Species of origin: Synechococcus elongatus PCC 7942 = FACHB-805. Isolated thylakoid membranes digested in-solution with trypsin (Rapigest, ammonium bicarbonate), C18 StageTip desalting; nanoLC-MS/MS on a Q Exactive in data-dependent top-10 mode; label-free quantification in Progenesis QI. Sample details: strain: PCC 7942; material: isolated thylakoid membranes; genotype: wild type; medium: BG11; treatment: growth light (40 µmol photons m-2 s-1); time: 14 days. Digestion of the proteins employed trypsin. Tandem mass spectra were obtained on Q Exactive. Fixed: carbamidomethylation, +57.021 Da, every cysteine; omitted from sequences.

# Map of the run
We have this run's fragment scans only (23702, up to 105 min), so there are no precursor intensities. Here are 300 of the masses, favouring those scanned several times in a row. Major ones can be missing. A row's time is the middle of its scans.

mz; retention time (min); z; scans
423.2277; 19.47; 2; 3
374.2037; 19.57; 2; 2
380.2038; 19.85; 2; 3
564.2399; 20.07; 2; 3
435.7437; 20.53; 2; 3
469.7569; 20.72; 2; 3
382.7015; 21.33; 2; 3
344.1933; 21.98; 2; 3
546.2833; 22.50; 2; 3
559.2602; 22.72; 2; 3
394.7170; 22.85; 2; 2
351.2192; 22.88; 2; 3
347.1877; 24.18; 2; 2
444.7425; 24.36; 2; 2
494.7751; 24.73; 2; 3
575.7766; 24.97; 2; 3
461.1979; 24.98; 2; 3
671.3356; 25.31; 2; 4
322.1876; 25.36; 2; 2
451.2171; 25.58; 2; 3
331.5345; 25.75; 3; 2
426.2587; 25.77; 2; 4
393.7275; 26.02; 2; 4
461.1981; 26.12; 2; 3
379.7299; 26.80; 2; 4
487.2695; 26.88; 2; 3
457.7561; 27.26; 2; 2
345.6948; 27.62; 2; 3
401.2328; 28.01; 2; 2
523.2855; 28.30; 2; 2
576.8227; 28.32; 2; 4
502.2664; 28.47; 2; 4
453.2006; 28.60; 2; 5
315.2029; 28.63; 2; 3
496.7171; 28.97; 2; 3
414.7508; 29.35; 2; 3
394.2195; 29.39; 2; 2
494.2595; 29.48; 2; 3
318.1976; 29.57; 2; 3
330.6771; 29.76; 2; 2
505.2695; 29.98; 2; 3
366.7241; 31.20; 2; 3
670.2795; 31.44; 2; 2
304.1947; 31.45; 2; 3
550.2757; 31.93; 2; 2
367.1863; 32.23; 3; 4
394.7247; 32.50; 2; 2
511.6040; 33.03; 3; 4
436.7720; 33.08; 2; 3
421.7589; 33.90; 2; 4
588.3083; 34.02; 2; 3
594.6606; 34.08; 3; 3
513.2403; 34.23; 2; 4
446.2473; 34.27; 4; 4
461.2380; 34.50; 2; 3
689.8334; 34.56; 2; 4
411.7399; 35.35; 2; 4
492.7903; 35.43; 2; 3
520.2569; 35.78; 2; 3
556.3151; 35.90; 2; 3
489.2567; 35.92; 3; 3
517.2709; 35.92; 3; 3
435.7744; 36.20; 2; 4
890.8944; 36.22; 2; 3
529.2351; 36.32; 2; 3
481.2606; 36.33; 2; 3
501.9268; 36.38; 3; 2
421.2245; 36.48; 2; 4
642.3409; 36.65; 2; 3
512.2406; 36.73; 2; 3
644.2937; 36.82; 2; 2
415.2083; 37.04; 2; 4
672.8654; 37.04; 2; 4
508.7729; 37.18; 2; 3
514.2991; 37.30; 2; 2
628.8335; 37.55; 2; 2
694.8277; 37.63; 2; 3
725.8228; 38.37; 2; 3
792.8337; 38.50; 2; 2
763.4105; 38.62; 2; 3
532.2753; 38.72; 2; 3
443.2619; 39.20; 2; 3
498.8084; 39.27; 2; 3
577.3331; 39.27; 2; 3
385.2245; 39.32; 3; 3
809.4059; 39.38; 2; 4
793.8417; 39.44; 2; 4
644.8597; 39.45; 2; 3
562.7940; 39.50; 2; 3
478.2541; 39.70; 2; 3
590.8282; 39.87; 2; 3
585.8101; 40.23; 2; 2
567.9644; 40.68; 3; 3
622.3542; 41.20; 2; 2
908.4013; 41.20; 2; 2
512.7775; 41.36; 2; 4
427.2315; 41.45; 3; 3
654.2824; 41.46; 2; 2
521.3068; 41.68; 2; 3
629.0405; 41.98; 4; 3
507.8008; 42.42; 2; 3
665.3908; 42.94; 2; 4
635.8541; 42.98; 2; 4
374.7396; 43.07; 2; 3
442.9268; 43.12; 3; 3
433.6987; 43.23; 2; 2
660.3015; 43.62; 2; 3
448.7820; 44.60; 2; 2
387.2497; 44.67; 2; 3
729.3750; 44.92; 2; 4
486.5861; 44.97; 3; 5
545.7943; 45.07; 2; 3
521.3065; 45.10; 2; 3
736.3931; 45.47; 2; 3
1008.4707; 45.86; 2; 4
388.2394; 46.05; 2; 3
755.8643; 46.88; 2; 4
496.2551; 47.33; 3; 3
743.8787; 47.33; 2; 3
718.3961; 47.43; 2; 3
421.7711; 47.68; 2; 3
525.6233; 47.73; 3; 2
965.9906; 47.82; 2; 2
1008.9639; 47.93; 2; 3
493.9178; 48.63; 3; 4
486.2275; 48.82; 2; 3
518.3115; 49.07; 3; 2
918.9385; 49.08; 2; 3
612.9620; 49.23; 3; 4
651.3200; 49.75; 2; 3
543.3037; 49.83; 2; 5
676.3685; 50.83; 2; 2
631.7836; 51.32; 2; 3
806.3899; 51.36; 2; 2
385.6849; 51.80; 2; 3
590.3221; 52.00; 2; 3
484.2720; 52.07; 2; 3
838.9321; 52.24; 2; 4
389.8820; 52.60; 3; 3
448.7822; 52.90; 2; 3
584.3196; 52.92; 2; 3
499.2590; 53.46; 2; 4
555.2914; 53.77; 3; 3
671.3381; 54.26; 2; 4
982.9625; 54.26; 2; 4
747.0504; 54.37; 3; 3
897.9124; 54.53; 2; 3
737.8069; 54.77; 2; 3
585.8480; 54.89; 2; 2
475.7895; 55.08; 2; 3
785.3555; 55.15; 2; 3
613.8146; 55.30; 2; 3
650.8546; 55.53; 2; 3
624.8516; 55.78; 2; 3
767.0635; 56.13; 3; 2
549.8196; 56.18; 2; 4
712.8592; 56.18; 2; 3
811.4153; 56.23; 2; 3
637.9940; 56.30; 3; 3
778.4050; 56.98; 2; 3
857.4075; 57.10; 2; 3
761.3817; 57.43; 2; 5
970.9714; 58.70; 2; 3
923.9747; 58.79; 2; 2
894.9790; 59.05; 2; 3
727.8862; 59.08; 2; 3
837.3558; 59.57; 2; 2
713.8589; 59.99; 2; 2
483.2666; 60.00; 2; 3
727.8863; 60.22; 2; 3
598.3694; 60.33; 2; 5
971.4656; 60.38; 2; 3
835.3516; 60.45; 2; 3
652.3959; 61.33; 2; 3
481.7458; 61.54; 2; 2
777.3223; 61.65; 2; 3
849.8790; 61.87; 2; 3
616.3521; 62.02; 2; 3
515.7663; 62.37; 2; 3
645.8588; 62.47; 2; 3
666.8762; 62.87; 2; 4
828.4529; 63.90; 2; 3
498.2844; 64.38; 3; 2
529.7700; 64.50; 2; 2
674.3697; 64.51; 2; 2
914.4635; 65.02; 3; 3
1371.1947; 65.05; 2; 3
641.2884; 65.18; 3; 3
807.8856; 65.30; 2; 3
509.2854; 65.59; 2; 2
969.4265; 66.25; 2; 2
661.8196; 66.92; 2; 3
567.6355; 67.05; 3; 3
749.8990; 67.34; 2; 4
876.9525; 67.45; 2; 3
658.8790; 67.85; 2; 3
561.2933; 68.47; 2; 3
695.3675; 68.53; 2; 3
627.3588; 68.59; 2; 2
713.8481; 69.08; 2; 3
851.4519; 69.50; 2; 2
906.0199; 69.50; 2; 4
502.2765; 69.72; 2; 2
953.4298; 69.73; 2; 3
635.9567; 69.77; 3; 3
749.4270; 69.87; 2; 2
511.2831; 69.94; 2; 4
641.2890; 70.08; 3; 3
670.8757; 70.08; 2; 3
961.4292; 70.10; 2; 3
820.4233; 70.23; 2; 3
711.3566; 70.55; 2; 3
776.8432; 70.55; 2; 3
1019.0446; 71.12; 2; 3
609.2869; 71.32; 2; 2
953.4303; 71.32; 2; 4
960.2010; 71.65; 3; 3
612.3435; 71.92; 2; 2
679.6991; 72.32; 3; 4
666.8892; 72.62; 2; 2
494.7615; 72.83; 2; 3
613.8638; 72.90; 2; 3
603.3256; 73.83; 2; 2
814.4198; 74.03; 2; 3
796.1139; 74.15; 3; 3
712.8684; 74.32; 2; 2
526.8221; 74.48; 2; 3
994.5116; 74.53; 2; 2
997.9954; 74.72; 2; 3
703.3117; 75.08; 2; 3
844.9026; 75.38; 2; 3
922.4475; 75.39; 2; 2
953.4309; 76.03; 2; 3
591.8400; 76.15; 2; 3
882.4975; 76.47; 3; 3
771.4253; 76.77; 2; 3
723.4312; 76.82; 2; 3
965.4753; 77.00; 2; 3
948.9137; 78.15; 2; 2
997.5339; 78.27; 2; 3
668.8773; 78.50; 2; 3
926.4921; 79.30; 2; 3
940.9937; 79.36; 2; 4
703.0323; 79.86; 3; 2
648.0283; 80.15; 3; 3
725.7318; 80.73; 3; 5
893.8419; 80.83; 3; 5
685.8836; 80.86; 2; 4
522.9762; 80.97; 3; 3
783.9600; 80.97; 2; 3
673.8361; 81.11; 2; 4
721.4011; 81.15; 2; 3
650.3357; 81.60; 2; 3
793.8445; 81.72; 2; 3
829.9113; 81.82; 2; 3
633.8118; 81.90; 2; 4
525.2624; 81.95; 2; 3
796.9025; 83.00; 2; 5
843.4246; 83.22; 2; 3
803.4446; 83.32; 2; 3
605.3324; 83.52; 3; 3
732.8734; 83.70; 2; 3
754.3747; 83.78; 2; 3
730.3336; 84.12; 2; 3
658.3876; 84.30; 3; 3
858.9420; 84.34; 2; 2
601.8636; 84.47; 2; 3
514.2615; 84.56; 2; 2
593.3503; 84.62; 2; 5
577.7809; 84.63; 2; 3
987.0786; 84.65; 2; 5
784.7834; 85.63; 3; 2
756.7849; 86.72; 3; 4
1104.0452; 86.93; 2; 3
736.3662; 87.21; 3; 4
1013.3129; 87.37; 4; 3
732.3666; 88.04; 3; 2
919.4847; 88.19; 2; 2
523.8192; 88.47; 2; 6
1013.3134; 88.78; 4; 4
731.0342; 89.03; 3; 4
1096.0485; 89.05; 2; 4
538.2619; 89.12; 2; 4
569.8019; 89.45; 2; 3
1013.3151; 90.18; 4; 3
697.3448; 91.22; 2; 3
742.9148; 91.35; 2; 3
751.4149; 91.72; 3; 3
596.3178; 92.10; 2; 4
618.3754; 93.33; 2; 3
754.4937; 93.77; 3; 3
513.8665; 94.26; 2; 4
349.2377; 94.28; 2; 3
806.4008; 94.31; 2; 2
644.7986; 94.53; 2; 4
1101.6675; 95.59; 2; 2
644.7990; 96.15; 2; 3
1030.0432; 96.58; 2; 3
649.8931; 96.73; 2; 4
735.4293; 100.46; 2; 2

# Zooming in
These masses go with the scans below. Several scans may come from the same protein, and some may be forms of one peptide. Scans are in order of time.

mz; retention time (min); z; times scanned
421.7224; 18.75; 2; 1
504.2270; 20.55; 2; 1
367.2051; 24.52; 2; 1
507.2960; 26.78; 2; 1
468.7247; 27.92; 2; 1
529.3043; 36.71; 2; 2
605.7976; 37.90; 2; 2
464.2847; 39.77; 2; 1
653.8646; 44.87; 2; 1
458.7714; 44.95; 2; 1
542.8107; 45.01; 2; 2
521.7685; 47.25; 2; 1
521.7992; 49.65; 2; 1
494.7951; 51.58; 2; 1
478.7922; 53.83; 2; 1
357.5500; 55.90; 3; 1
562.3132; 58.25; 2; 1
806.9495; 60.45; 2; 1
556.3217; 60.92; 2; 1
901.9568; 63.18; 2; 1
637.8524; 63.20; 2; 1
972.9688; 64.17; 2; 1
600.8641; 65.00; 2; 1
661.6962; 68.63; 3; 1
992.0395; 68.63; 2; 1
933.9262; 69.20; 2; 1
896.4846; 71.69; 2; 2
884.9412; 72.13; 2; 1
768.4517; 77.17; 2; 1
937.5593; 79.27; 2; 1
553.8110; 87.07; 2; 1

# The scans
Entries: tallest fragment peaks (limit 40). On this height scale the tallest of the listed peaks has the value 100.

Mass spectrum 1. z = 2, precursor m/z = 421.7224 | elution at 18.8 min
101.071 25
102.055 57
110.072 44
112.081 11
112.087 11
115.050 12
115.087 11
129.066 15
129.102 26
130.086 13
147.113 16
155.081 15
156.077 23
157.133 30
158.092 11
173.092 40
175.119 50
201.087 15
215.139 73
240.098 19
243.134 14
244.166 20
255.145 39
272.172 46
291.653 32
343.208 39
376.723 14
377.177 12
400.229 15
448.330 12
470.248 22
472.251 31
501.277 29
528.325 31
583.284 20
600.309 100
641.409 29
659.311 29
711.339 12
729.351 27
Likeliest peptide: LEQEAPR
Estimated confidence: secure
Source protein: Gamma-glutamyl phosphate reductase (proA, Q31KX4)
Peak assignments:
- 600.309: y5+
- 215.139: a2+
- 102.055: Imm-E
- 175.119: y1+
- 272.172: y2+
- 173.092: int. EA-CO
- 255.145: y2-NH3+
- 343.208: y3+
- 291.653: y5-H2O++
- 472.251: y4+
- 729.351: y6+
- 101.071: Imm-Q
- 583.284: y5-NH3+
- 201.087: int. EA
- 243.134: b2+
- 711.339: y6-H2O+
- 112.087: Imm-R-NH3
- 158.092: y1-NH3+

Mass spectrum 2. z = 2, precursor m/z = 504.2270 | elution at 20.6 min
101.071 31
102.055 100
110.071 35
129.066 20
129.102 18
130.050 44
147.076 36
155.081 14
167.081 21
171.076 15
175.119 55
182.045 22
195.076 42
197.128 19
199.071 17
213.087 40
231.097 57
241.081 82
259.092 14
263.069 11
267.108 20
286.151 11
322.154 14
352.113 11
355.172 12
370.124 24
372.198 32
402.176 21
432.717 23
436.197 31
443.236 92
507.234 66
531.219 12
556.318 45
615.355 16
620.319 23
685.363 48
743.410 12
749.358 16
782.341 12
Likeliest peptide: EEELANM(ox)R
Estimated confidence: secure
Source protein: Biopolymer transport ExbB like protein (Synpcc7942_2429, Q31KG0)
Peak assignments:
- 102.055: a1+
- 443.236: y4-CH4SO+
- 241.081: b2-H2O+
- 507.234: y4+
- 231.097: a2+
- 175.119: y1+
- 685.363: y6-CH4SO+
- 556.318: y5-CH4SO+
- 372.198: y3-CH4SO+
- 436.197: y3+
- 370.124: b3-H2O+
- 620.319: y5+
- 749.358: y6+
- 322.154: y2+
- 259.092: b2+

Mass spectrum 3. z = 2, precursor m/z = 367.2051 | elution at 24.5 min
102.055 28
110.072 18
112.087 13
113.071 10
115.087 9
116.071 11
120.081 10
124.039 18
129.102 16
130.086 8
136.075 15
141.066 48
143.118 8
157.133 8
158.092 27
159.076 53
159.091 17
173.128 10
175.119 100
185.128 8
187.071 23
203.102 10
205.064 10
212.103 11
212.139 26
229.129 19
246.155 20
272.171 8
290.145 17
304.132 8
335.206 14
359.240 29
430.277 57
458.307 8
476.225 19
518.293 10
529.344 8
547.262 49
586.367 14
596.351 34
Likeliest peptide: M(ox)GVALAR
Estimated confidence: secure
Source protein: Formate-dependent phosphoribosylglycinamide formyltransferase (purT, Q31QP9)
Peak assignments:
- 175.119: y1+
- 430.277: y4+
- 141.066: b2-CH4SO+
- 359.240: y3+
- 158.092: y1-NH3+
- 246.155: y2+
- 229.129: y2-NH3+
- 335.206: p-CH4SO++
- 586.367: y6+
- 112.087: Imm-R-NH3
- 205.064: b2+
- 529.344: y5+
- 304.132: b3+

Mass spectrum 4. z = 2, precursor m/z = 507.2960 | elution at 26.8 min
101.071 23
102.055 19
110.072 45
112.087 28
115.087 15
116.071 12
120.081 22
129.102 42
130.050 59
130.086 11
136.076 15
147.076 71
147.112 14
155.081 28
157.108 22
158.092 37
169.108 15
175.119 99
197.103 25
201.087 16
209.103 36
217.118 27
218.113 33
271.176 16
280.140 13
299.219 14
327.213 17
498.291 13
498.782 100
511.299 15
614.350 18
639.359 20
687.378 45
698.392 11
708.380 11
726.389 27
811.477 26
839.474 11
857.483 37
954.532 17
Likeliest peptide: RGLPSQSLR
Estimated confidence: secure
Source protein: Biopolymer transport ExbB like protein (Synpcc7942_2429, Q31KG0)
Peak assignments:
- 498.782: p-NH3++
- 175.119: y1+
- 687.378: y6+
- 158.092: y1-NH3+
- 857.483: y8+
- 112.087: Imm-R-NH3
- 726.389: b7+
- 811.477: a8+
- 197.103: b2-NH3+
- 101.071: Imm-Q
- 157.108: y1-H2O+
- 639.359: b6+
- 327.213: b3+
- 271.176: y2-NH3+
- 511.299: b5+
- 299.219: a3+
- 498.291: p-H2O++
- 839.474: b8+
- 698.392: a7+
- 708.380: b7-H2O+

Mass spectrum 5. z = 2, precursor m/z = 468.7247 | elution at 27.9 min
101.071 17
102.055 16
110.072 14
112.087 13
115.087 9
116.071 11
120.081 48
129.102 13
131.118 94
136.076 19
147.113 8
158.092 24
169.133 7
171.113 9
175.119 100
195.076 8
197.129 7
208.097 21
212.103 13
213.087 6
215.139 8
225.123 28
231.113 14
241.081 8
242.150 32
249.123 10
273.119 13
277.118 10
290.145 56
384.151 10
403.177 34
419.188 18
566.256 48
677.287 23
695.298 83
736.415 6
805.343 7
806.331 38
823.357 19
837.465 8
Likeliest peptide: LQEFEDR
Estimated confidence: secure
Source protein: Formate-dependent phosphoribosylglycinamide formyltransferase (purT, Q31QP9)
Peak assignments:
- 175.119: y1+
- 695.298: y5+
- 290.145: y2+
- 120.081: Imm-F
- 566.256: y4+
- 806.331: y6-NH3+
- 403.177: y6-H2O++
- 242.150: b2+
- 225.123: b2-NH3+
- 158.092: y1-NH3+
- 677.287: y5-H2O+
- 823.357: y6+
- 419.188: y3+
- 101.071: Imm-Q
- 102.055: Imm-E
- 273.119: y2-NH3+
- 112.087: Imm-R-NH3
- 249.123: int. EF-CO
- 277.118: int. EF
- 805.343: y6-H2O+

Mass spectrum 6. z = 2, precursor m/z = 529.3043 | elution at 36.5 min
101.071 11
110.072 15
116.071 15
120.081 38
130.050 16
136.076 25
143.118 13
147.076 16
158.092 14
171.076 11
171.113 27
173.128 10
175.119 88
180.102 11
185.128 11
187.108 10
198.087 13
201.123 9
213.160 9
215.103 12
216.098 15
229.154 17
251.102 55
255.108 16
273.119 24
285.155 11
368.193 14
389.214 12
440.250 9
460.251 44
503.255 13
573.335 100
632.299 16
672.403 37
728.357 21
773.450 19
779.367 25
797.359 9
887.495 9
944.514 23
Likeliest peptide: LGNTVIAVDR
Estimated confidence: secure
Source protein: Formate-dependent phosphoribosylglycinamide formyltransferase (purT, Q31QP9)
Peak assignments:
- 573.335: y5+
- 175.119: y1+
- 460.251: y4+
- 672.403: y6+
- 171.113: b2+
- 273.119: y2-NH3+
- 944.514: y9+
- 773.450: y7+
- 216.098: int. NT
- 158.092: y1-NH3+
- 368.193: b4-H2O+
- 143.118: a2+
- 198.087: int. NT-H2O
- 389.214: y3+
- 215.103: int. VD
- 185.128: int. IA
- 285.155: b3+
- 173.128: int. TV-CO
- 187.108: int. VD-CO
- 201.123: int. TV
- 213.160: int. VI
- 887.495: y8+

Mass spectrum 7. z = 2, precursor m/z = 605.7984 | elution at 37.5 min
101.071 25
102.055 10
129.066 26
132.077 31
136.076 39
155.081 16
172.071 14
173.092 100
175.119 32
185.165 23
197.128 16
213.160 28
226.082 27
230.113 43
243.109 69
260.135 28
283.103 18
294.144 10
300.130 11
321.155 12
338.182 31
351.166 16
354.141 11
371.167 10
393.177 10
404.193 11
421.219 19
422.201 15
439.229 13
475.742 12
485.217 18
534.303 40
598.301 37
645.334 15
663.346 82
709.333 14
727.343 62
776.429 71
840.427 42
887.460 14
Likeliest peptide: AGNQLELM(ox)YR
Estimated confidence: secure
Source protein: Biopolymer transport ExbB like protein (Synpcc7942_2429, Q31KG0)
Peak assignments:
- 663.346: y5-CH4SO+
- 776.429: y6-CH4SO+
- 243.109: b3+
- 727.343: y5+
- 840.427: y6+
- 534.303: y4-CH4SO+
- 136.076: Imm-Y
- 598.301: y4+
- 175.119: y1+
- 338.182: y2+
- 226.082: b3-NH3+
- 129.066: b2+
- 101.071: a2+
- 421.219: y3-CH4SO+
- 485.217: y3+
- 172.071: int. GN
- 709.333: y5-H2O+
- 475.742: y7-H2O++
- 321.155: y2-NH3+
- 354.141: b4-NH3+
- 300.130: int. GNQ
- 371.167: b4+
- 102.055: Imm-E

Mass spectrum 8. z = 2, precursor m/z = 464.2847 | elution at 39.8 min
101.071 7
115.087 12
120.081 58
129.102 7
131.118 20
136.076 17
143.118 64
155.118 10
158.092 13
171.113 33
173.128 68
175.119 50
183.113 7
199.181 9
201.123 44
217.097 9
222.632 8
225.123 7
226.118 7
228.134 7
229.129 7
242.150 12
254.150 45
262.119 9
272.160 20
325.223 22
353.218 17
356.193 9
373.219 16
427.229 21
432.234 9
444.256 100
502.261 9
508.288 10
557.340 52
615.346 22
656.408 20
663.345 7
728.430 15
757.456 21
Likeliest peptide: GLTVIPTAR
Estimated confidence: secure
Source protein: Formate-dependent phosphoribosylglycinamide formyltransferase (purT, Q31QP9)
Peak assignments:
- 444.256: y4+
- 173.128: int. TV-CO
- 143.118: a2+
- 557.340: y5+
- 175.119: y1+
- 254.150: b3-H2O+
- 201.123: int. TV
- 171.113: b2+
- 757.456: y7+
- 427.229: y4-NH3+
- 656.408: y6+
- 272.160: b3+
- 353.218: b4-H2O+
- 158.092: y1-NH3+
- 222.632: y4++
- 183.113: int. TV-H2O
- 229.129: y2-NH3+

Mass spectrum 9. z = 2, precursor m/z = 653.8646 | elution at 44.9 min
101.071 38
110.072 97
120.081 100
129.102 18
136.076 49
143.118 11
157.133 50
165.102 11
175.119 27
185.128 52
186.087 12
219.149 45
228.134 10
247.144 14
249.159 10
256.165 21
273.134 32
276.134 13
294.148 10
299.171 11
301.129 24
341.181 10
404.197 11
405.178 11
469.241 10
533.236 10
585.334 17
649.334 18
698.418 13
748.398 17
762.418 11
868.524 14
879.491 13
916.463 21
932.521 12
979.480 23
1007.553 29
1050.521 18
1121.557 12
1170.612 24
Likeliest peptide: VFQGLIVQQM(ox)K
Estimated confidence: probable
Source protein: Biopolymer transport ExbB like protein (Synpcc7942_2429, Q31KG0)
Peak assignments:
- 120.081: Imm-F
- 219.149: a2+
- 101.071: Imm-Q
- 649.334: y5+
- 129.102: y1-H2O+
- 585.334: y5-CH4SO+
- 247.144: b2+
- 868.524: y8-CH4SO+
- 698.418: y6-CH4SO+
- 932.521: y8+
- 299.171: int. QGL
- 405.178: y3-NH3+
- 762.418: y6+
- 404.197: y3-H2O+
- 294.148: y2+
- 533.236: y4-NH3+

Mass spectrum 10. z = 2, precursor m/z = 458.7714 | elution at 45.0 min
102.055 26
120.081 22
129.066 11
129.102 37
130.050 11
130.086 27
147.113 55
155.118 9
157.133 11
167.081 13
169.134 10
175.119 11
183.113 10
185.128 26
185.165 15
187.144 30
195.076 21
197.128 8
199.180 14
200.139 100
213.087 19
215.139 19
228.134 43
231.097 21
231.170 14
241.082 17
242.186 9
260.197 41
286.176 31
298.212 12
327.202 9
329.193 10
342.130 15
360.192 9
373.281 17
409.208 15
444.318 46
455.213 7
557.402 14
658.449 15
Likeliest peptide: EETLALLK
Estimated confidence: secure
Source protein: Gamma-glutamyl phosphate reductase (proA, Q31KX4)
Peak assignments:
- 147.113: y1+
- 444.318: y4+
- 260.197: y2+
- 129.102: y1-H2O+
- 286.176: int. TLA
- 130.086: y1-NH3+
- 102.055: a1+
- 231.097: a2+
- 241.082: b2-H2O+
- 373.281: y3+
- 658.449: y6+
- 342.130: b3-H2O+
- 557.402: y5+
- 298.212: int. LAL
- 242.186: y2-H2O+
- 455.213: b4-H2O+

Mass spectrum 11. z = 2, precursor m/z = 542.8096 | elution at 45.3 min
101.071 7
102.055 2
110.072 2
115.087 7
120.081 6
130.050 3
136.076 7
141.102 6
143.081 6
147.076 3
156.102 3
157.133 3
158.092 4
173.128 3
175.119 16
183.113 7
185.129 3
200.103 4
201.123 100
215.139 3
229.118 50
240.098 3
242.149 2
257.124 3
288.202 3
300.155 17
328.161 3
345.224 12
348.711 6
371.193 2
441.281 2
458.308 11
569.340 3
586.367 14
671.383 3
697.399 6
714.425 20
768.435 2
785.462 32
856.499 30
Likeliest peptide: DLAAQQLGLR
Estimated confidence: secure
Source protein: Formate-dependent phosphoribosylglycinamide formyltransferase (purT, Q31QP9)
Peak assignments:
- 201.123: a2+
- 229.118: b2+
- 785.462: y7+
- 856.499: y8+
- 714.425: y6+
- 300.155: b3+
- 175.119: y1+
- 586.367: y5+
- 345.224: y3+
- 458.308: y4+
- 101.071: Imm-Q
- 115.087: int. AA-CO
- 697.399: y6-NH3+
- 143.081: int. AA
- 158.092: y1-NH3+
- 200.103: int. AQ
- 288.202: y2+
- 569.340: y5-NH3+
- 157.133: int. LA-CO
- 328.161: int. AQQ
- 185.129: int. LA
- 257.124: int. QQ
- 371.193: b4+
- 768.435: y7-NH3+
- 242.149: int. QL
- 441.281: y4-NH3+

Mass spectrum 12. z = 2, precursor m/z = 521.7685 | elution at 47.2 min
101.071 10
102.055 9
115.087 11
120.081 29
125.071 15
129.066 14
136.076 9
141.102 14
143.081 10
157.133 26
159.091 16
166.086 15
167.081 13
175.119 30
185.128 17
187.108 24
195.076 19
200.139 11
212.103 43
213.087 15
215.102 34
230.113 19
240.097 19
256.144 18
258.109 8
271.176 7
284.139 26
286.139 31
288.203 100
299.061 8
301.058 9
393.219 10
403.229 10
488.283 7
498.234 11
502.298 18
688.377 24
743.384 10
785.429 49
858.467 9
Likeliest peptide: QEPWVDLR
Estimated confidence: secure
Source protein: Formate-dependent phosphoribosylglycinamide formyltransferase (purT, Q31QP9)
Peak assignments:
- 288.203: y2+
- 785.429: y6+
- 215.102: int. VD
- 175.119: y1+
- 284.139: int. PW
- 187.108: int. VD-CO
- 688.377: y5+
- 240.097: b2-H2O+
- 230.113: a2+
- 256.144: int. PW-CO
- 502.298: y4+
- 159.091: Imm-W
- 498.234: int. PWVD
- 403.229: y3+
- 393.219: y6++
- 101.071: a1+
- 102.055: Imm-E
- 258.109: b2+
- 271.176: y2-NH3+

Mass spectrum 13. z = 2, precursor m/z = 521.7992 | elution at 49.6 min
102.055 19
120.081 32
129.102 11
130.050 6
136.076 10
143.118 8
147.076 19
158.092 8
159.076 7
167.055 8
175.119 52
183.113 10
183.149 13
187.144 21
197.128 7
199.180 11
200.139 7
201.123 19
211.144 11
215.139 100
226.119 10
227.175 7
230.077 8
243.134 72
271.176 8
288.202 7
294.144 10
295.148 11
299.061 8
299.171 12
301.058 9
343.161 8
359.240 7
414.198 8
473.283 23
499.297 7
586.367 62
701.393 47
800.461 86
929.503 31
Likeliest peptide: IEVDINALR
Estimated confidence: secure
Source protein: Large ribosomal subunit protein uL1 (rplA, Q31QK4)
Peak assignments:
- 215.139: a2+
- 800.461: y7+
- 243.134: b2+
- 586.367: y5+
- 175.119: y1+
- 701.393: y6+
- 929.503: y8+
- 473.283: y4+
- 102.055: Imm-E
- 299.171: int. INA
- 343.161: int. DIN
- 271.176: y2-NH3+
- 158.092: y1-NH3+
- 414.198: int. DINA
- 288.202: y2+
- 359.240: y3+

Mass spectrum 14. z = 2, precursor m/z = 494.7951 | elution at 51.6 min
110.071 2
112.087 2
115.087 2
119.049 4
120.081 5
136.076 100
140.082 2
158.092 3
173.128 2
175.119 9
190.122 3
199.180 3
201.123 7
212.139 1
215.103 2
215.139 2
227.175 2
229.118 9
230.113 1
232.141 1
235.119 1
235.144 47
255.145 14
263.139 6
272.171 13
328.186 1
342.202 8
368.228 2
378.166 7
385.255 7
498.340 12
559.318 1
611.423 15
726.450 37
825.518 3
Likeliest peptide: YVDLIIPR
Estimated confidence: secure
Source protein: Gamma-glutamyl phosphate reductase (proA, Q31KX4)
Peak assignments:
- 136.076: Imm-Y
- 235.144: a2+
- 726.450: y6+
- 611.423: y5+
- 255.145: y2-NH3+
- 272.171: y2+
- 498.340: y4+
- 175.119: y1+
- 229.118: int. DL
- 342.202: int. DLI
- 385.255: y3+
- 378.166: b3+
- 201.123: int. DL-CO
- 263.139: b2+
- 825.518: y7+
- 199.180: int. LI-CO
- 158.092: y1-NH3+
- 368.228: y3-NH3+
- 227.175: int. LI
- 112.087: Imm-R-NH3
- 215.103: int. VD
- 328.186: int. VDL

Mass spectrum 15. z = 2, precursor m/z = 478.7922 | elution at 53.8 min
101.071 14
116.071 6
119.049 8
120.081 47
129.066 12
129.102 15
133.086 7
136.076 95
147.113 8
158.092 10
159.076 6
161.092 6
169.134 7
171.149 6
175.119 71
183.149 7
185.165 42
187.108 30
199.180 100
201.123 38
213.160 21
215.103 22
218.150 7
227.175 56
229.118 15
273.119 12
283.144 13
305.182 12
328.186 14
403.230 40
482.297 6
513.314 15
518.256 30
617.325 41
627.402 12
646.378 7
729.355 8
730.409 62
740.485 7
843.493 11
Likeliest peptide: LLLVDIDR
Estimated confidence: secure
Source protein: Cobyric acid synthase (cobQ, Q31RS6)
Peak assignments:
- 199.180: a2+
- 175.119: y1+
- 730.409: y6+
- 227.175: b2+
- 185.165: int. LV-CO
- 617.325: y5+
- 403.230: y3+
- 201.123: int. DI-CO
- 518.256: y4+
- 187.108: int. VD-CO
- 215.103: int. VD
- 213.160: int. LV
- 229.118: int. DI
- 328.186: int. LVD
- 273.119: y2-NH3+
- 843.493: y7+
- 158.092: y1-NH3+

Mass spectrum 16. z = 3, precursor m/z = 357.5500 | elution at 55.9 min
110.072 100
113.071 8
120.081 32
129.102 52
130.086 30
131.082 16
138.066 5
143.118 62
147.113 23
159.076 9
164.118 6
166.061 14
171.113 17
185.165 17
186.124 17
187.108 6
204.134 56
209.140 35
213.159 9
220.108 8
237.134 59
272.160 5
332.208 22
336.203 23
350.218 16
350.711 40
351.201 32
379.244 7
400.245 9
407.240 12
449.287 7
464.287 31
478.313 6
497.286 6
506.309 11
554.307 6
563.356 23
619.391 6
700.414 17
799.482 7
Likeliest peptide: TGIVHVLFGK
Estimated confidence: secure
Source protein: Large ribosomal subunit protein uL1 (rplA, Q31QK4)
Peak assignments:
- 110.072: Imm-H
- 143.118: int. GI-CO
- 237.134: int. VH
- 204.134: y2+
- 129.102: y1-H2O+
- 350.711: y6++
- 209.140: int. VH-CO
- 120.081: Imm-F
- 351.201: y3+
- 464.287: y4+
- 130.086: y1-NH3+
- 336.203: int. VHV
- 147.113: y1+
- 563.356: y5+
- 171.113: int. GI
- 186.124: y2-H2O+
- 185.165: int. IV-CO
- 700.414: y6+
- 350.218: int. IVH
- 131.082: a2+
- 407.240: int. GIVH
- 213.159: int. IV
- 400.245: y7++
- 159.076: b2+
- 449.287: int. IVHV
- 799.482: y7+
- 497.286: int. HVLF
- 187.108: y2-NH3+
- 272.160: b3+

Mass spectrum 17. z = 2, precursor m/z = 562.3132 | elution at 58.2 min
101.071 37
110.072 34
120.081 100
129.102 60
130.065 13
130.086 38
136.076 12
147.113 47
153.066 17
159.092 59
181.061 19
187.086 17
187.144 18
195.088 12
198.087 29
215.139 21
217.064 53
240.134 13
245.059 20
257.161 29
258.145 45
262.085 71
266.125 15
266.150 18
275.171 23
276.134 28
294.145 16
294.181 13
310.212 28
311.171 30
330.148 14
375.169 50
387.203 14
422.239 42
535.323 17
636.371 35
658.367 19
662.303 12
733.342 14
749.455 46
Likeliest peptide: M(ox)NILTLFQK
Estimated confidence: secure
Source protein: Biopolymer transport ExbB like protein (Synpcc7942_2429, Q31KG0)
Peak assignments:
- 120.081: Imm-F
- 262.085: b2+
- 129.102: y1-H2O+
- 375.169: b3+
- 147.113: y1+
- 749.455: y6+
- 258.145: y2-NH3+
- 422.239: y3+
- 130.086: y1-NH3+
- 101.071: Imm-Q
- 636.371: y5+
- 311.171: b3-CH4SO+
- 198.087: b2-CH4SO+
- 257.161: y2-H2O+
- 276.134: int. FQ
- 275.171: y2+
- 215.139: int. LT
- 245.059: b2-NH3+
- 187.144: int. LT-CO
- 535.323: y4+

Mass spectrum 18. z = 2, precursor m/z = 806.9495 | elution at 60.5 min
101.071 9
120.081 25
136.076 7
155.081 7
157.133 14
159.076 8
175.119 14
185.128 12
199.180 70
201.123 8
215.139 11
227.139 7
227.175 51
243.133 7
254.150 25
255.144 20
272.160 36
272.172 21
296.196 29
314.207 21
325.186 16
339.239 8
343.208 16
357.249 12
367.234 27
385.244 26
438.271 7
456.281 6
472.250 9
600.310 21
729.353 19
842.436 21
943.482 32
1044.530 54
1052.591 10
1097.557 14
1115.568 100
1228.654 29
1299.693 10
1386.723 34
Compared with scan 1, the neutral mass is about 770.45 Da heavier. The peaks in common include scan 1's y1+, y2+, y3+, y4+, y5+ and y6+.
Likeliest peptide: LLSAIATTLEQEAPR
Estimated confidence: secure
Source protein: Gamma-glutamyl phosphate reductase (proA, Q31KX4)
Peak assignments:
- 1115.568: y10+
- 199.180: a2+
- 1044.530: y9+
- 227.175: b2+
- 272.160: int. LSA
- 1386.723: y13+
- 943.482: y8+
- 296.196: b3-H2O+
- 1228.654: y11+
- 367.234: b4-H2O+
- 385.244: b4+
- 254.150: int. LSA-H2O
- 314.207: b3+
- 842.436: y7+
- 600.310: y5+
- 272.172: y2+
- 255.144: y2-NH3+
- 729.353: y6+
- 343.208: y3+
- 1097.557: y10-H2O+
- 157.133: int. AI-CO
- 175.119: y1+
- 185.128: int. AI
- 357.249: a4+
- 215.139: int. TL
- 1299.693: y12+
- 101.071: Imm-Q
- 472.250: y4+
- 159.076: int. SA
- 201.123: int. LS
- 243.133: int. LE

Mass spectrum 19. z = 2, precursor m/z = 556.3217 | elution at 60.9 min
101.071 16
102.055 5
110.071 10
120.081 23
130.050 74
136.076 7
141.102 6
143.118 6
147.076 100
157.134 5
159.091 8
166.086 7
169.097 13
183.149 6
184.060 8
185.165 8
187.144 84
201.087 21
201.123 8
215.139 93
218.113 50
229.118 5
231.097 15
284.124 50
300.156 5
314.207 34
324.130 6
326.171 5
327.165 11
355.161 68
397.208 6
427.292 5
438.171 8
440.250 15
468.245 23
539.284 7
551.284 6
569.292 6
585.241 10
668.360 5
Likeliest peptide: unassigned

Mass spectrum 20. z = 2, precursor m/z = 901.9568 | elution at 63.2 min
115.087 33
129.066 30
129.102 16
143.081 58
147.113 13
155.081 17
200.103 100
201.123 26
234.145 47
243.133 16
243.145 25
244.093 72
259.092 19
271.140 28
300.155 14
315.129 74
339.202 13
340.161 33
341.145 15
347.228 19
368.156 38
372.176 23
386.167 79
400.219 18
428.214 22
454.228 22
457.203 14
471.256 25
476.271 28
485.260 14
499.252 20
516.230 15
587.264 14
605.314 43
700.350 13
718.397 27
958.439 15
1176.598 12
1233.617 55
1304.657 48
Likeliest peptide: AAGADIAGSEELIEEISK
Estimated confidence: secure
Source protein: Large ribosomal subunit protein uL1 (rplA, Q31QK4)
Peak assignments:
- 200.103: b3+
- 386.167: b5+
- 315.129: int. AGAD
- 244.093: int. GAD
- 143.081: b2+
- 1233.617: y11+
- 1304.657: y12+
- 234.145: y2+
- 605.314: y5+
- 368.156: b5-H2O+
- 115.087: a2+
- 129.066: int. AG
- 271.140: b4+
- 476.271: y4+
- 718.397: y6+
- 201.123: int. IS
- 243.145: a4+
- 471.256: a6+
- 372.176: int. EEL
- 499.252: b6+
- 347.228: y3+
- 259.092: int. EE
- 243.133: int. EL
- 129.102: y1-H2O+
- 485.260: int. EELI
- 300.155: int. ADI
- 147.113: y1+
- 1176.598: y10+

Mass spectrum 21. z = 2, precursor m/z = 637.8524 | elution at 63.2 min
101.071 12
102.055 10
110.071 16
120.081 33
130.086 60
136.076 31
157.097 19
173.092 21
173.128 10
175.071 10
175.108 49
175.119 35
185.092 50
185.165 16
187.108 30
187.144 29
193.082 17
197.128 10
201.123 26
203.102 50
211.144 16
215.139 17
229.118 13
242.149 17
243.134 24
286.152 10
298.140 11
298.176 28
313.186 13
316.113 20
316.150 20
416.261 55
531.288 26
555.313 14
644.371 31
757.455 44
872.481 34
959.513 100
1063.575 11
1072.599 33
Likeliest peptide: TTISDLLDLQR
Estimated confidence: secure
Source protein: Cobyric acid synthase (cobQ, Q31RS6)
Peak assignments:
- 959.513: y8+
- 416.261: y3+
- 185.092: b2-H2O+
- 203.102: b2+
- 175.108: a2+
- 757.455: y6+
- 175.119: y1+
- 872.481: y7+
- 1072.599: y9+
- 644.371: y5+
- 187.144: int. TI-CO
- 298.176: b3-H2O+
- 531.288: y4+
- 201.123: int. IS
- 316.150: int. ISD
- 215.139: int. TI
- 242.149: int. LQ
- 229.118: int. DL
- 101.071: Imm-Q
- 298.140: int. ISD-H2O
- 173.128: int. IS-CO
- 197.128: int. TI-H2O
- 286.152: y2-NH3+

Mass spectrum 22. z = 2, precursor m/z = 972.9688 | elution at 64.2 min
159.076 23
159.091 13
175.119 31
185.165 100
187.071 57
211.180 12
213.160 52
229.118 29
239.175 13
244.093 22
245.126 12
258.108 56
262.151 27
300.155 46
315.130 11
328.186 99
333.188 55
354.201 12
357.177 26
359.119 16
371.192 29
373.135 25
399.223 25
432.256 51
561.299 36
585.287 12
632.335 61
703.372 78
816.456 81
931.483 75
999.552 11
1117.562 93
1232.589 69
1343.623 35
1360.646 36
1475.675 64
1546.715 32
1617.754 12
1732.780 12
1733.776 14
Likeliest peptide: VLDAADQDWDLAAEVASR
Estimated confidence: secure
Source protein: Biopolymer transport ExbB like protein (Synpcc7942_2429, Q31KG0)
Peak assignments:
- 185.165: a2+
- 328.186: b3+
- 1117.562: y10+
- 816.456: y8+
- 703.372: y7+
- 931.483: y9+
- 1232.589: y11+
- 1475.675: y13+
- 632.335: y6+
- 187.071: int. DA
- 258.108: int. DAA
- 333.188: y3+
- 213.160: b2+
- 432.256: y4+
- 300.155: int. LDA
- 561.299: y5+
- 1360.646: y12+
- 1343.623: y12-NH3+
- 1546.715: y14+
- 175.119: y1+
- 229.118: int. LD
- 371.192: int. LDAA
- 262.151: y2+
- 373.135: int. DAAD
- 399.223: b4+
- 159.076: int. AS
- 244.093: int. DQ
- 359.119: int. DQD
- 1733.776: y16+ iso1
- 159.091: Imm-W
- 1617.754: y15+
- 245.126: y2-NH3+
- 1732.780: y16+
- 585.287: b6+
- 315.130: int. ADQ

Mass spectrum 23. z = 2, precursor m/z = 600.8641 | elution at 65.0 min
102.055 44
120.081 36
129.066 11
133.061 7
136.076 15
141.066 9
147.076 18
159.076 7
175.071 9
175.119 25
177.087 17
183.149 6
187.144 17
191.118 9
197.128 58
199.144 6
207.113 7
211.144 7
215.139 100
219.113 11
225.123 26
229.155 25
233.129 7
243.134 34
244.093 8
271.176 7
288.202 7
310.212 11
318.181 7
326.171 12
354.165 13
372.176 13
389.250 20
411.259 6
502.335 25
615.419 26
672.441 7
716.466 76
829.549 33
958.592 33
Likeliest peptide: ELEITLLTIR
Estimated confidence: secure
Source protein: Formate-dependent phosphoribosylglycinamide formyltransferase (purT, Q31QP9)
Peak assignments:
- 215.139: a2+
- 716.466: y6+
- 102.055: a1+
- 243.134: b2+
- 958.592: y8+
- 829.549: y7+
- 615.419: y5+
- 225.123: b2-H2O+
- 502.335: y4+
- 175.119: y1+
- 389.250: y3+
- 354.165: b3-H2O+
- 372.176: b3+
- 271.176: y2-NH3+
- 288.202: y2+

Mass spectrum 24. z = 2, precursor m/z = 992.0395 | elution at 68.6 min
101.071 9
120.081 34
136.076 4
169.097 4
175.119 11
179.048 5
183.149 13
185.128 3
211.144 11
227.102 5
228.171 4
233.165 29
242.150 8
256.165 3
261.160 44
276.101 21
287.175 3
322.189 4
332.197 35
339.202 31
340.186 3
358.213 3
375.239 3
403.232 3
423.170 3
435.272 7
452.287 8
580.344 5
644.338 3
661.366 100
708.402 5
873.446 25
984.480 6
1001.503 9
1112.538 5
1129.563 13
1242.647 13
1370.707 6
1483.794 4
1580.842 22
Likeliest peptide: FLAAPLQLQQPDPELFR
Estimated confidence: secure
Source protein: Biopolymer transport ExbB like protein (Synpcc7942_2429, Q31KG0)
Peak assignments:
- 661.366: y5+
- 261.160: b2+
- 332.197: b3+
- 120.081: Imm-F
- 339.202: int. PLQ
- 233.165: a2+
- 873.446: y7+
- 1580.842: y13+
- 183.149: int. PL-CO
- 1242.647: y10+
- 1129.563: y9+
- 211.144: int. PL
- 175.119: y1+
- 101.071: Imm-Q
- 1001.503: y8+
- 452.287: int. PLQL
- 242.150: int. LQ
- 435.272: y3+
- 1370.707: y11+
- 984.480: y8-NH3+
- 580.344: int. PLQLQ
- 1112.538: y9-NH3+
- 227.102: int. PE
- 708.402: int. PLQLQQ
- 322.189: y2+
- 1483.794: y12+
- 169.097: int. AP
- 185.128: int. LA
- 340.186: int. PEL
- 403.232: b4+
- 375.239: a4+
- 644.338: y5-NH3+
- 256.165: int. LAA

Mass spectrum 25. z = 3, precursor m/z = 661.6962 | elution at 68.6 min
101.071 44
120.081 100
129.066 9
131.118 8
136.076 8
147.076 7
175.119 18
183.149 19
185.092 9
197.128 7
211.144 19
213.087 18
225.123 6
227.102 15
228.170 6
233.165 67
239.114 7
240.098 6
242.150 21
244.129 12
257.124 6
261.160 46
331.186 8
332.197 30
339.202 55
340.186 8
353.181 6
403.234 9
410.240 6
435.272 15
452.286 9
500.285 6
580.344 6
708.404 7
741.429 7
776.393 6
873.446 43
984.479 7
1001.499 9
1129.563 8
The same neutral mass as scan 24, in a different charge state and at about the same time. The peaks in common include scan 24's b2+, b3+, b4+, y1+, y3+, y7+, y8+ and y9+.
Likeliest peptide: FLAAPLQLQQPDPELFR
Estimated confidence: secure
Source protein: Biopolymer transport ExbB like protein (Synpcc7942_2429, Q31KG0)
Peak assignments:
- 120.081: Imm-F
- 233.165: a2+
- 339.202: int. PLQ
- 261.160: b2+
- 101.071: Imm-Q
- 873.446: y7+
- 332.197: b3+
- 242.150: int. LQ
- 183.149: int. PL-CO
- 211.144: int. PL
- 175.119: y1+
- 213.087: int. PD
- 227.102: int. PE
- 435.272: y3+
- 185.092: int. PD-CO
- 452.286: int. PLQL
- 1001.499: y8+
- 403.234: b4+
- 331.186: y5++
- 1129.563: y9+
- 340.186: int. PEL
- 741.429: b7+
- 984.479: y8-NH3+
- 708.404: int. PLQLQQ
- 580.344: int. PLQLQ
- 500.285: b5+
- 776.393: y6+
- 257.124: int. QQ
- 410.240: int. APLQ

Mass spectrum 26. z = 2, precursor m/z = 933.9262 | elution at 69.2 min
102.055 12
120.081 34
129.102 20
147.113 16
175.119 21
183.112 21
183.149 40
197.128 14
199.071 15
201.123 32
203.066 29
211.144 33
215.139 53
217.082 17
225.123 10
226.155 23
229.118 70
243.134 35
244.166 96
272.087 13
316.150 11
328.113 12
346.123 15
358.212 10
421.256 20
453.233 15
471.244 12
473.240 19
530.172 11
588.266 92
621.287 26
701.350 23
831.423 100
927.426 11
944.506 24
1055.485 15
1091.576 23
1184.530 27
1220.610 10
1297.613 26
Likeliest peptide: LDSDSEEFLPIFDDPK
Estimated confidence: probable
Source protein: Cobyric acid synthase (cobQ, Q31RS6)
Peak assignments:
- 831.423: y7+
- 244.166: y2+
- 588.266: int. PIFDD
- 229.118: b2+
- 120.081: Imm-F
- 201.123: a2+
- 621.287: y5+
- 944.506: y8+
- 226.155: y2-H2O+
- 1091.576: y9+
- 129.102: y1-H2O+
- 473.240: int. PIFD
- 147.113: y1+
- 346.123: int. SEE
- 328.113: int. DDP
- 102.055: Imm-E
- 316.150: b3+
- 358.212: int. FLP
- 1220.610: y10+

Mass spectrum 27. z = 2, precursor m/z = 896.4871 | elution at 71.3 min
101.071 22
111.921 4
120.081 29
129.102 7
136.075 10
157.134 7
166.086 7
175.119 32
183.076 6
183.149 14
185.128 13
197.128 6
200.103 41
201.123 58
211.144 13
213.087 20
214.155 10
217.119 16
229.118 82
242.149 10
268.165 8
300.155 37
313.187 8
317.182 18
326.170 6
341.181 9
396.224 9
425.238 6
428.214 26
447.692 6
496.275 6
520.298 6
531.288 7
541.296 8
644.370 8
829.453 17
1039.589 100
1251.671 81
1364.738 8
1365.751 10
Likeliest peptide: DLAQLPDPLGQIQIDR
Estimated confidence: secure
Source protein: Gamma-glutamyl phosphate reductase (proA, Q31KX4)
Peak assignments:
- 1039.589: y9+
- 229.118: b2+
- 1251.671: y11+
- 201.123: a2+
- 200.103: int. AQ
- 300.155: b3+
- 175.119: y1+
- 428.214: b4+
- 101.071: Imm-Q
- 213.087: int. PD
- 829.453: y7+
- 183.149: int. LP-CO
- 185.128: int. LA
- 211.144: int. LP
- 242.149: int. QL
- 214.155: int. QL-CO
- 396.224: int. PLGQ
- 313.187: int. LAQ
- 268.165: int. PLG
- 541.296: b5+
- 644.370: y5+
- 531.288: y4+
- 157.134: int. LA-CO
- 326.170: int. LPD
- 520.298: y9++

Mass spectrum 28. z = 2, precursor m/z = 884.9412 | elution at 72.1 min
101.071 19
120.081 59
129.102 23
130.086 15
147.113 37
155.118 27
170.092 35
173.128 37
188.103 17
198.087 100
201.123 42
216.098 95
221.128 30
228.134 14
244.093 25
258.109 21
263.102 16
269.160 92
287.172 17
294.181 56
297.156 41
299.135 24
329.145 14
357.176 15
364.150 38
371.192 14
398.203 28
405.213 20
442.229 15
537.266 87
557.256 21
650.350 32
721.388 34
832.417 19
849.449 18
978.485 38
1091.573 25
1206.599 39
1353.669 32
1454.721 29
Likeliest peptide: GGTVTFDLEQAINEFK
Estimated confidence: secure
Source protein: Large ribosomal subunit protein uL1 (rplA, Q31QK4)
Peak assignments:
- 198.087: b3-H2O+
- 216.098: b3+
- 537.266: y4+
- 120.081: Imm-F
- 294.181: y2+
- 201.123: int. TV
- 297.156: b4-H2O+
- 1206.599: y10+
- 978.485: y8+
- 364.150: int. TFD
- 173.128: int. TV-CO
- 147.113: y1+
- 721.388: y6+
- 1353.669: y11+
- 650.350: y5+
- 1454.721: y12+
- 398.203: b5-H2O+
- 244.093: int. NE
- 1091.573: y9+
- 129.102: y1-H2O+
- 258.109: int. EQ
- 405.213: y3-H2O+
- 101.071: Imm-Q
- 832.417: y7-NH3+
- 849.449: y7+
- 188.103: a3+
- 263.102: int. FD
- 442.229: int. LEQA
- 130.086: y1-NH3+
- 357.176: int. INE
- 228.134: int. IN
- 371.192: int. LEQ
- 329.145: int. EQA

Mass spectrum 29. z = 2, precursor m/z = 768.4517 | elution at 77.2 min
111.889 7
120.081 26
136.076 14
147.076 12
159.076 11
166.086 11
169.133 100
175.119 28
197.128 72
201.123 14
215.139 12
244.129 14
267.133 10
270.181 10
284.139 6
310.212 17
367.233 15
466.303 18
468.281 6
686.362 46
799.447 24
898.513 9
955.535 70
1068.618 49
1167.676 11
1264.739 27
Likeliest peptide: TGIPVLGVIPWIDR
Estimated confidence: secure
Source protein: Cobyric acid synthase (cobQ, Q31RS6)
Peak assignments:
- 169.133: int. PV-CO
- 197.128: int. PV
- 955.535: y8+
- 1068.618: y9+
- 686.362: y5+
- 175.119: y1+
- 1264.739: y11+
- 799.447: y6+
- 466.303: int. PVLGV
- 310.212: int. IPV
- 367.233: int. GIPV
- 159.076: b2+
- 270.181: int. VLG
- 898.513: y7+
- 468.281: b5+
- 284.139: int. PW

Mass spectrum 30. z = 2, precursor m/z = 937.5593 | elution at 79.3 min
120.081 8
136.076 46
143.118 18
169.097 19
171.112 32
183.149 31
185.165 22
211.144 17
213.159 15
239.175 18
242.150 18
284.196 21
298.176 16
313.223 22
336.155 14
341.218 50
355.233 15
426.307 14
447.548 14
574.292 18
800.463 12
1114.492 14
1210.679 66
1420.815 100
Likeliest peptide: AVLGLPIPAIELLGPSASR
Estimated confidence: probable
Source protein: Formate-dependent phosphoribosylglycinamide formyltransferase (purT, Q31QP9)
Peak assignments:
- 1420.815: y14+
- 1210.679: y12+
- 341.218: b4+
- 171.112: b2+
- 183.149: int. LP-CO
- 185.165: int. VL-CO
- 313.223: a4+
- 284.196: b3+
- 169.097: int. PA
- 574.292: y6+
- 143.118: a2+
- 211.144: int. LP
- 213.159: int. VL
- 800.463: y8+

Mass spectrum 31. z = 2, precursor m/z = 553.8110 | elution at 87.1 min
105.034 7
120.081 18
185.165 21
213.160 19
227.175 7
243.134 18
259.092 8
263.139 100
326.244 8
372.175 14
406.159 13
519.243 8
Likeliest peptide: VILEEFIPF
Estimated confidence: favoured
Source protein: Formate-dependent phosphoribosylglycinamide formyltransferase (purT, Q31QP9), if the peptide is right
Peak assignments:
- 263.139: y2+
- 185.165: a2+
- 213.160: b2+
- 243.134: int. LE
- 120.081: Imm-F
- 372.175: int. LEE
- 406.159: int. EEF
- 259.092: int. EE
- 326.244: b3+
- 519.243: int. LEEF
- 227.175: int. IL

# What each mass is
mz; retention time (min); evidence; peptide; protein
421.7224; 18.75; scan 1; LEQEAPR; proA
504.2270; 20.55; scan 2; EEELANM(ox)R; Biopolymer transport ExbB like protein (Q31KG0)
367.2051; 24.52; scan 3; M(ox)GVALAR; purT
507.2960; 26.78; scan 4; RGLPSQSLR; Biopolymer transport ExbB like protein (Q31KG0)
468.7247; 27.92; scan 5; LQEFEDR; purT
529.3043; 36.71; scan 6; LGNTVIAVDR; purT
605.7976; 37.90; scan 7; AGNQLELM(ox)YR; Biopolymer transport ExbB like protein (Q31KG0)
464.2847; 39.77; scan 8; GLTVIPTAR; purT
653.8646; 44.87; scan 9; VFQGLIVQQM(ox)K; Biopolymer transport ExbB like protein (Q31KG0)
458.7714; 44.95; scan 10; EETLALLK; proA
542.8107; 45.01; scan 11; DLAAQQLGLR; purT
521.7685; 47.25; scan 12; QEPWVDLR; purT
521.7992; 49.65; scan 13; IEVDINALR; rplA
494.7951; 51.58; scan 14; YVDLIIPR; proA
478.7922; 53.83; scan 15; LLLVDIDR; cobQ
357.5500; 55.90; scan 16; TGIVHVLFGK; rplA
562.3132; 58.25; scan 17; M(ox)NILTLFQK; Biopolymer transport ExbB like protein (Q31KG0)
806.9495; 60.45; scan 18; LLSAIATTLEQEAPR; proA
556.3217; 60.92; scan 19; not assigned; -
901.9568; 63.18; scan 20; AAGADIAGSEELIEEISK; rplA
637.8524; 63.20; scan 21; TTISDLLDLQR; cobQ
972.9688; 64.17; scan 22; VLDAADQDWDLAAEVASR; Biopolymer transport ExbB like protein (Q31KG0)
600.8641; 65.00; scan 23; ELEITLLTIR; purT
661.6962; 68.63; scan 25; FLAAPLQLQQPDPELFR; Biopolymer transport ExbB like protein (Q31KG0)
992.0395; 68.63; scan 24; FLAAPLQLQQPDPELFR; Biopolymer transport ExbB like protein (Q31KG0)
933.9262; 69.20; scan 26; LDSDSEEFLPIFDDPK; cobQ
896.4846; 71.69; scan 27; DLAQLPDPLGQIQIDR; proA
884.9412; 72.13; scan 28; GGTVTFDLEQAINEFK; rplA
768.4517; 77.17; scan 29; TGIPVLGVIPWIDR; cobQ
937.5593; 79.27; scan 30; AVLGLPIPAIELLGPSASR; purT
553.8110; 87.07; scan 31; VILEEFIPF (uncertain); purT, if the peptide is right

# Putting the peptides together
- Scans 1, 10, 14, 18 and 27: 5 peptides of Gamma-glutamyl phosphate reductase (proA, Q31KX4). These scans cover residues 33-47, 88-103, 186-193 and 197-204 of its 431 residues.
- Scans 2, 4, 7, 9, 17, 22, 24 and 25: 7 peptides of Biopolymer transport ExbB like protein (Synpcc7942_2429, Q31KG0). These scans cover residues 1-9, 49-66, 75-91, 99-106, 178-188, 193-202 and 208-216 of its 216 residues.
- Scans 3, 5, 6, 8, 11, 12, 23 and 30: 8 peptides of Formate-dependent phosphoribosylglycinamide formyltransferase (purT, Q31QP9). These scans cover residues 30-39, 87-102, 115-124, 197-206, 303-321, 342-349 and 362-368 of its 391 residues. Scan 31 may belong here too.
- Scans 13, 16, 20 and 28: 4 peptides of Large ribosomal subunit protein uL1 (rplA, Q31QK4). These scans cover residues 89-106, 142-157, 168-177 and 222-230 of its 237 residues.
- Scans 15, 21, 26 and 29: 4 peptides of Cobyric acid synthase (cobQ, Q31RS6). These scans cover residues 161-168, 216-229, 300-310 and 400-415 of its 491 residues.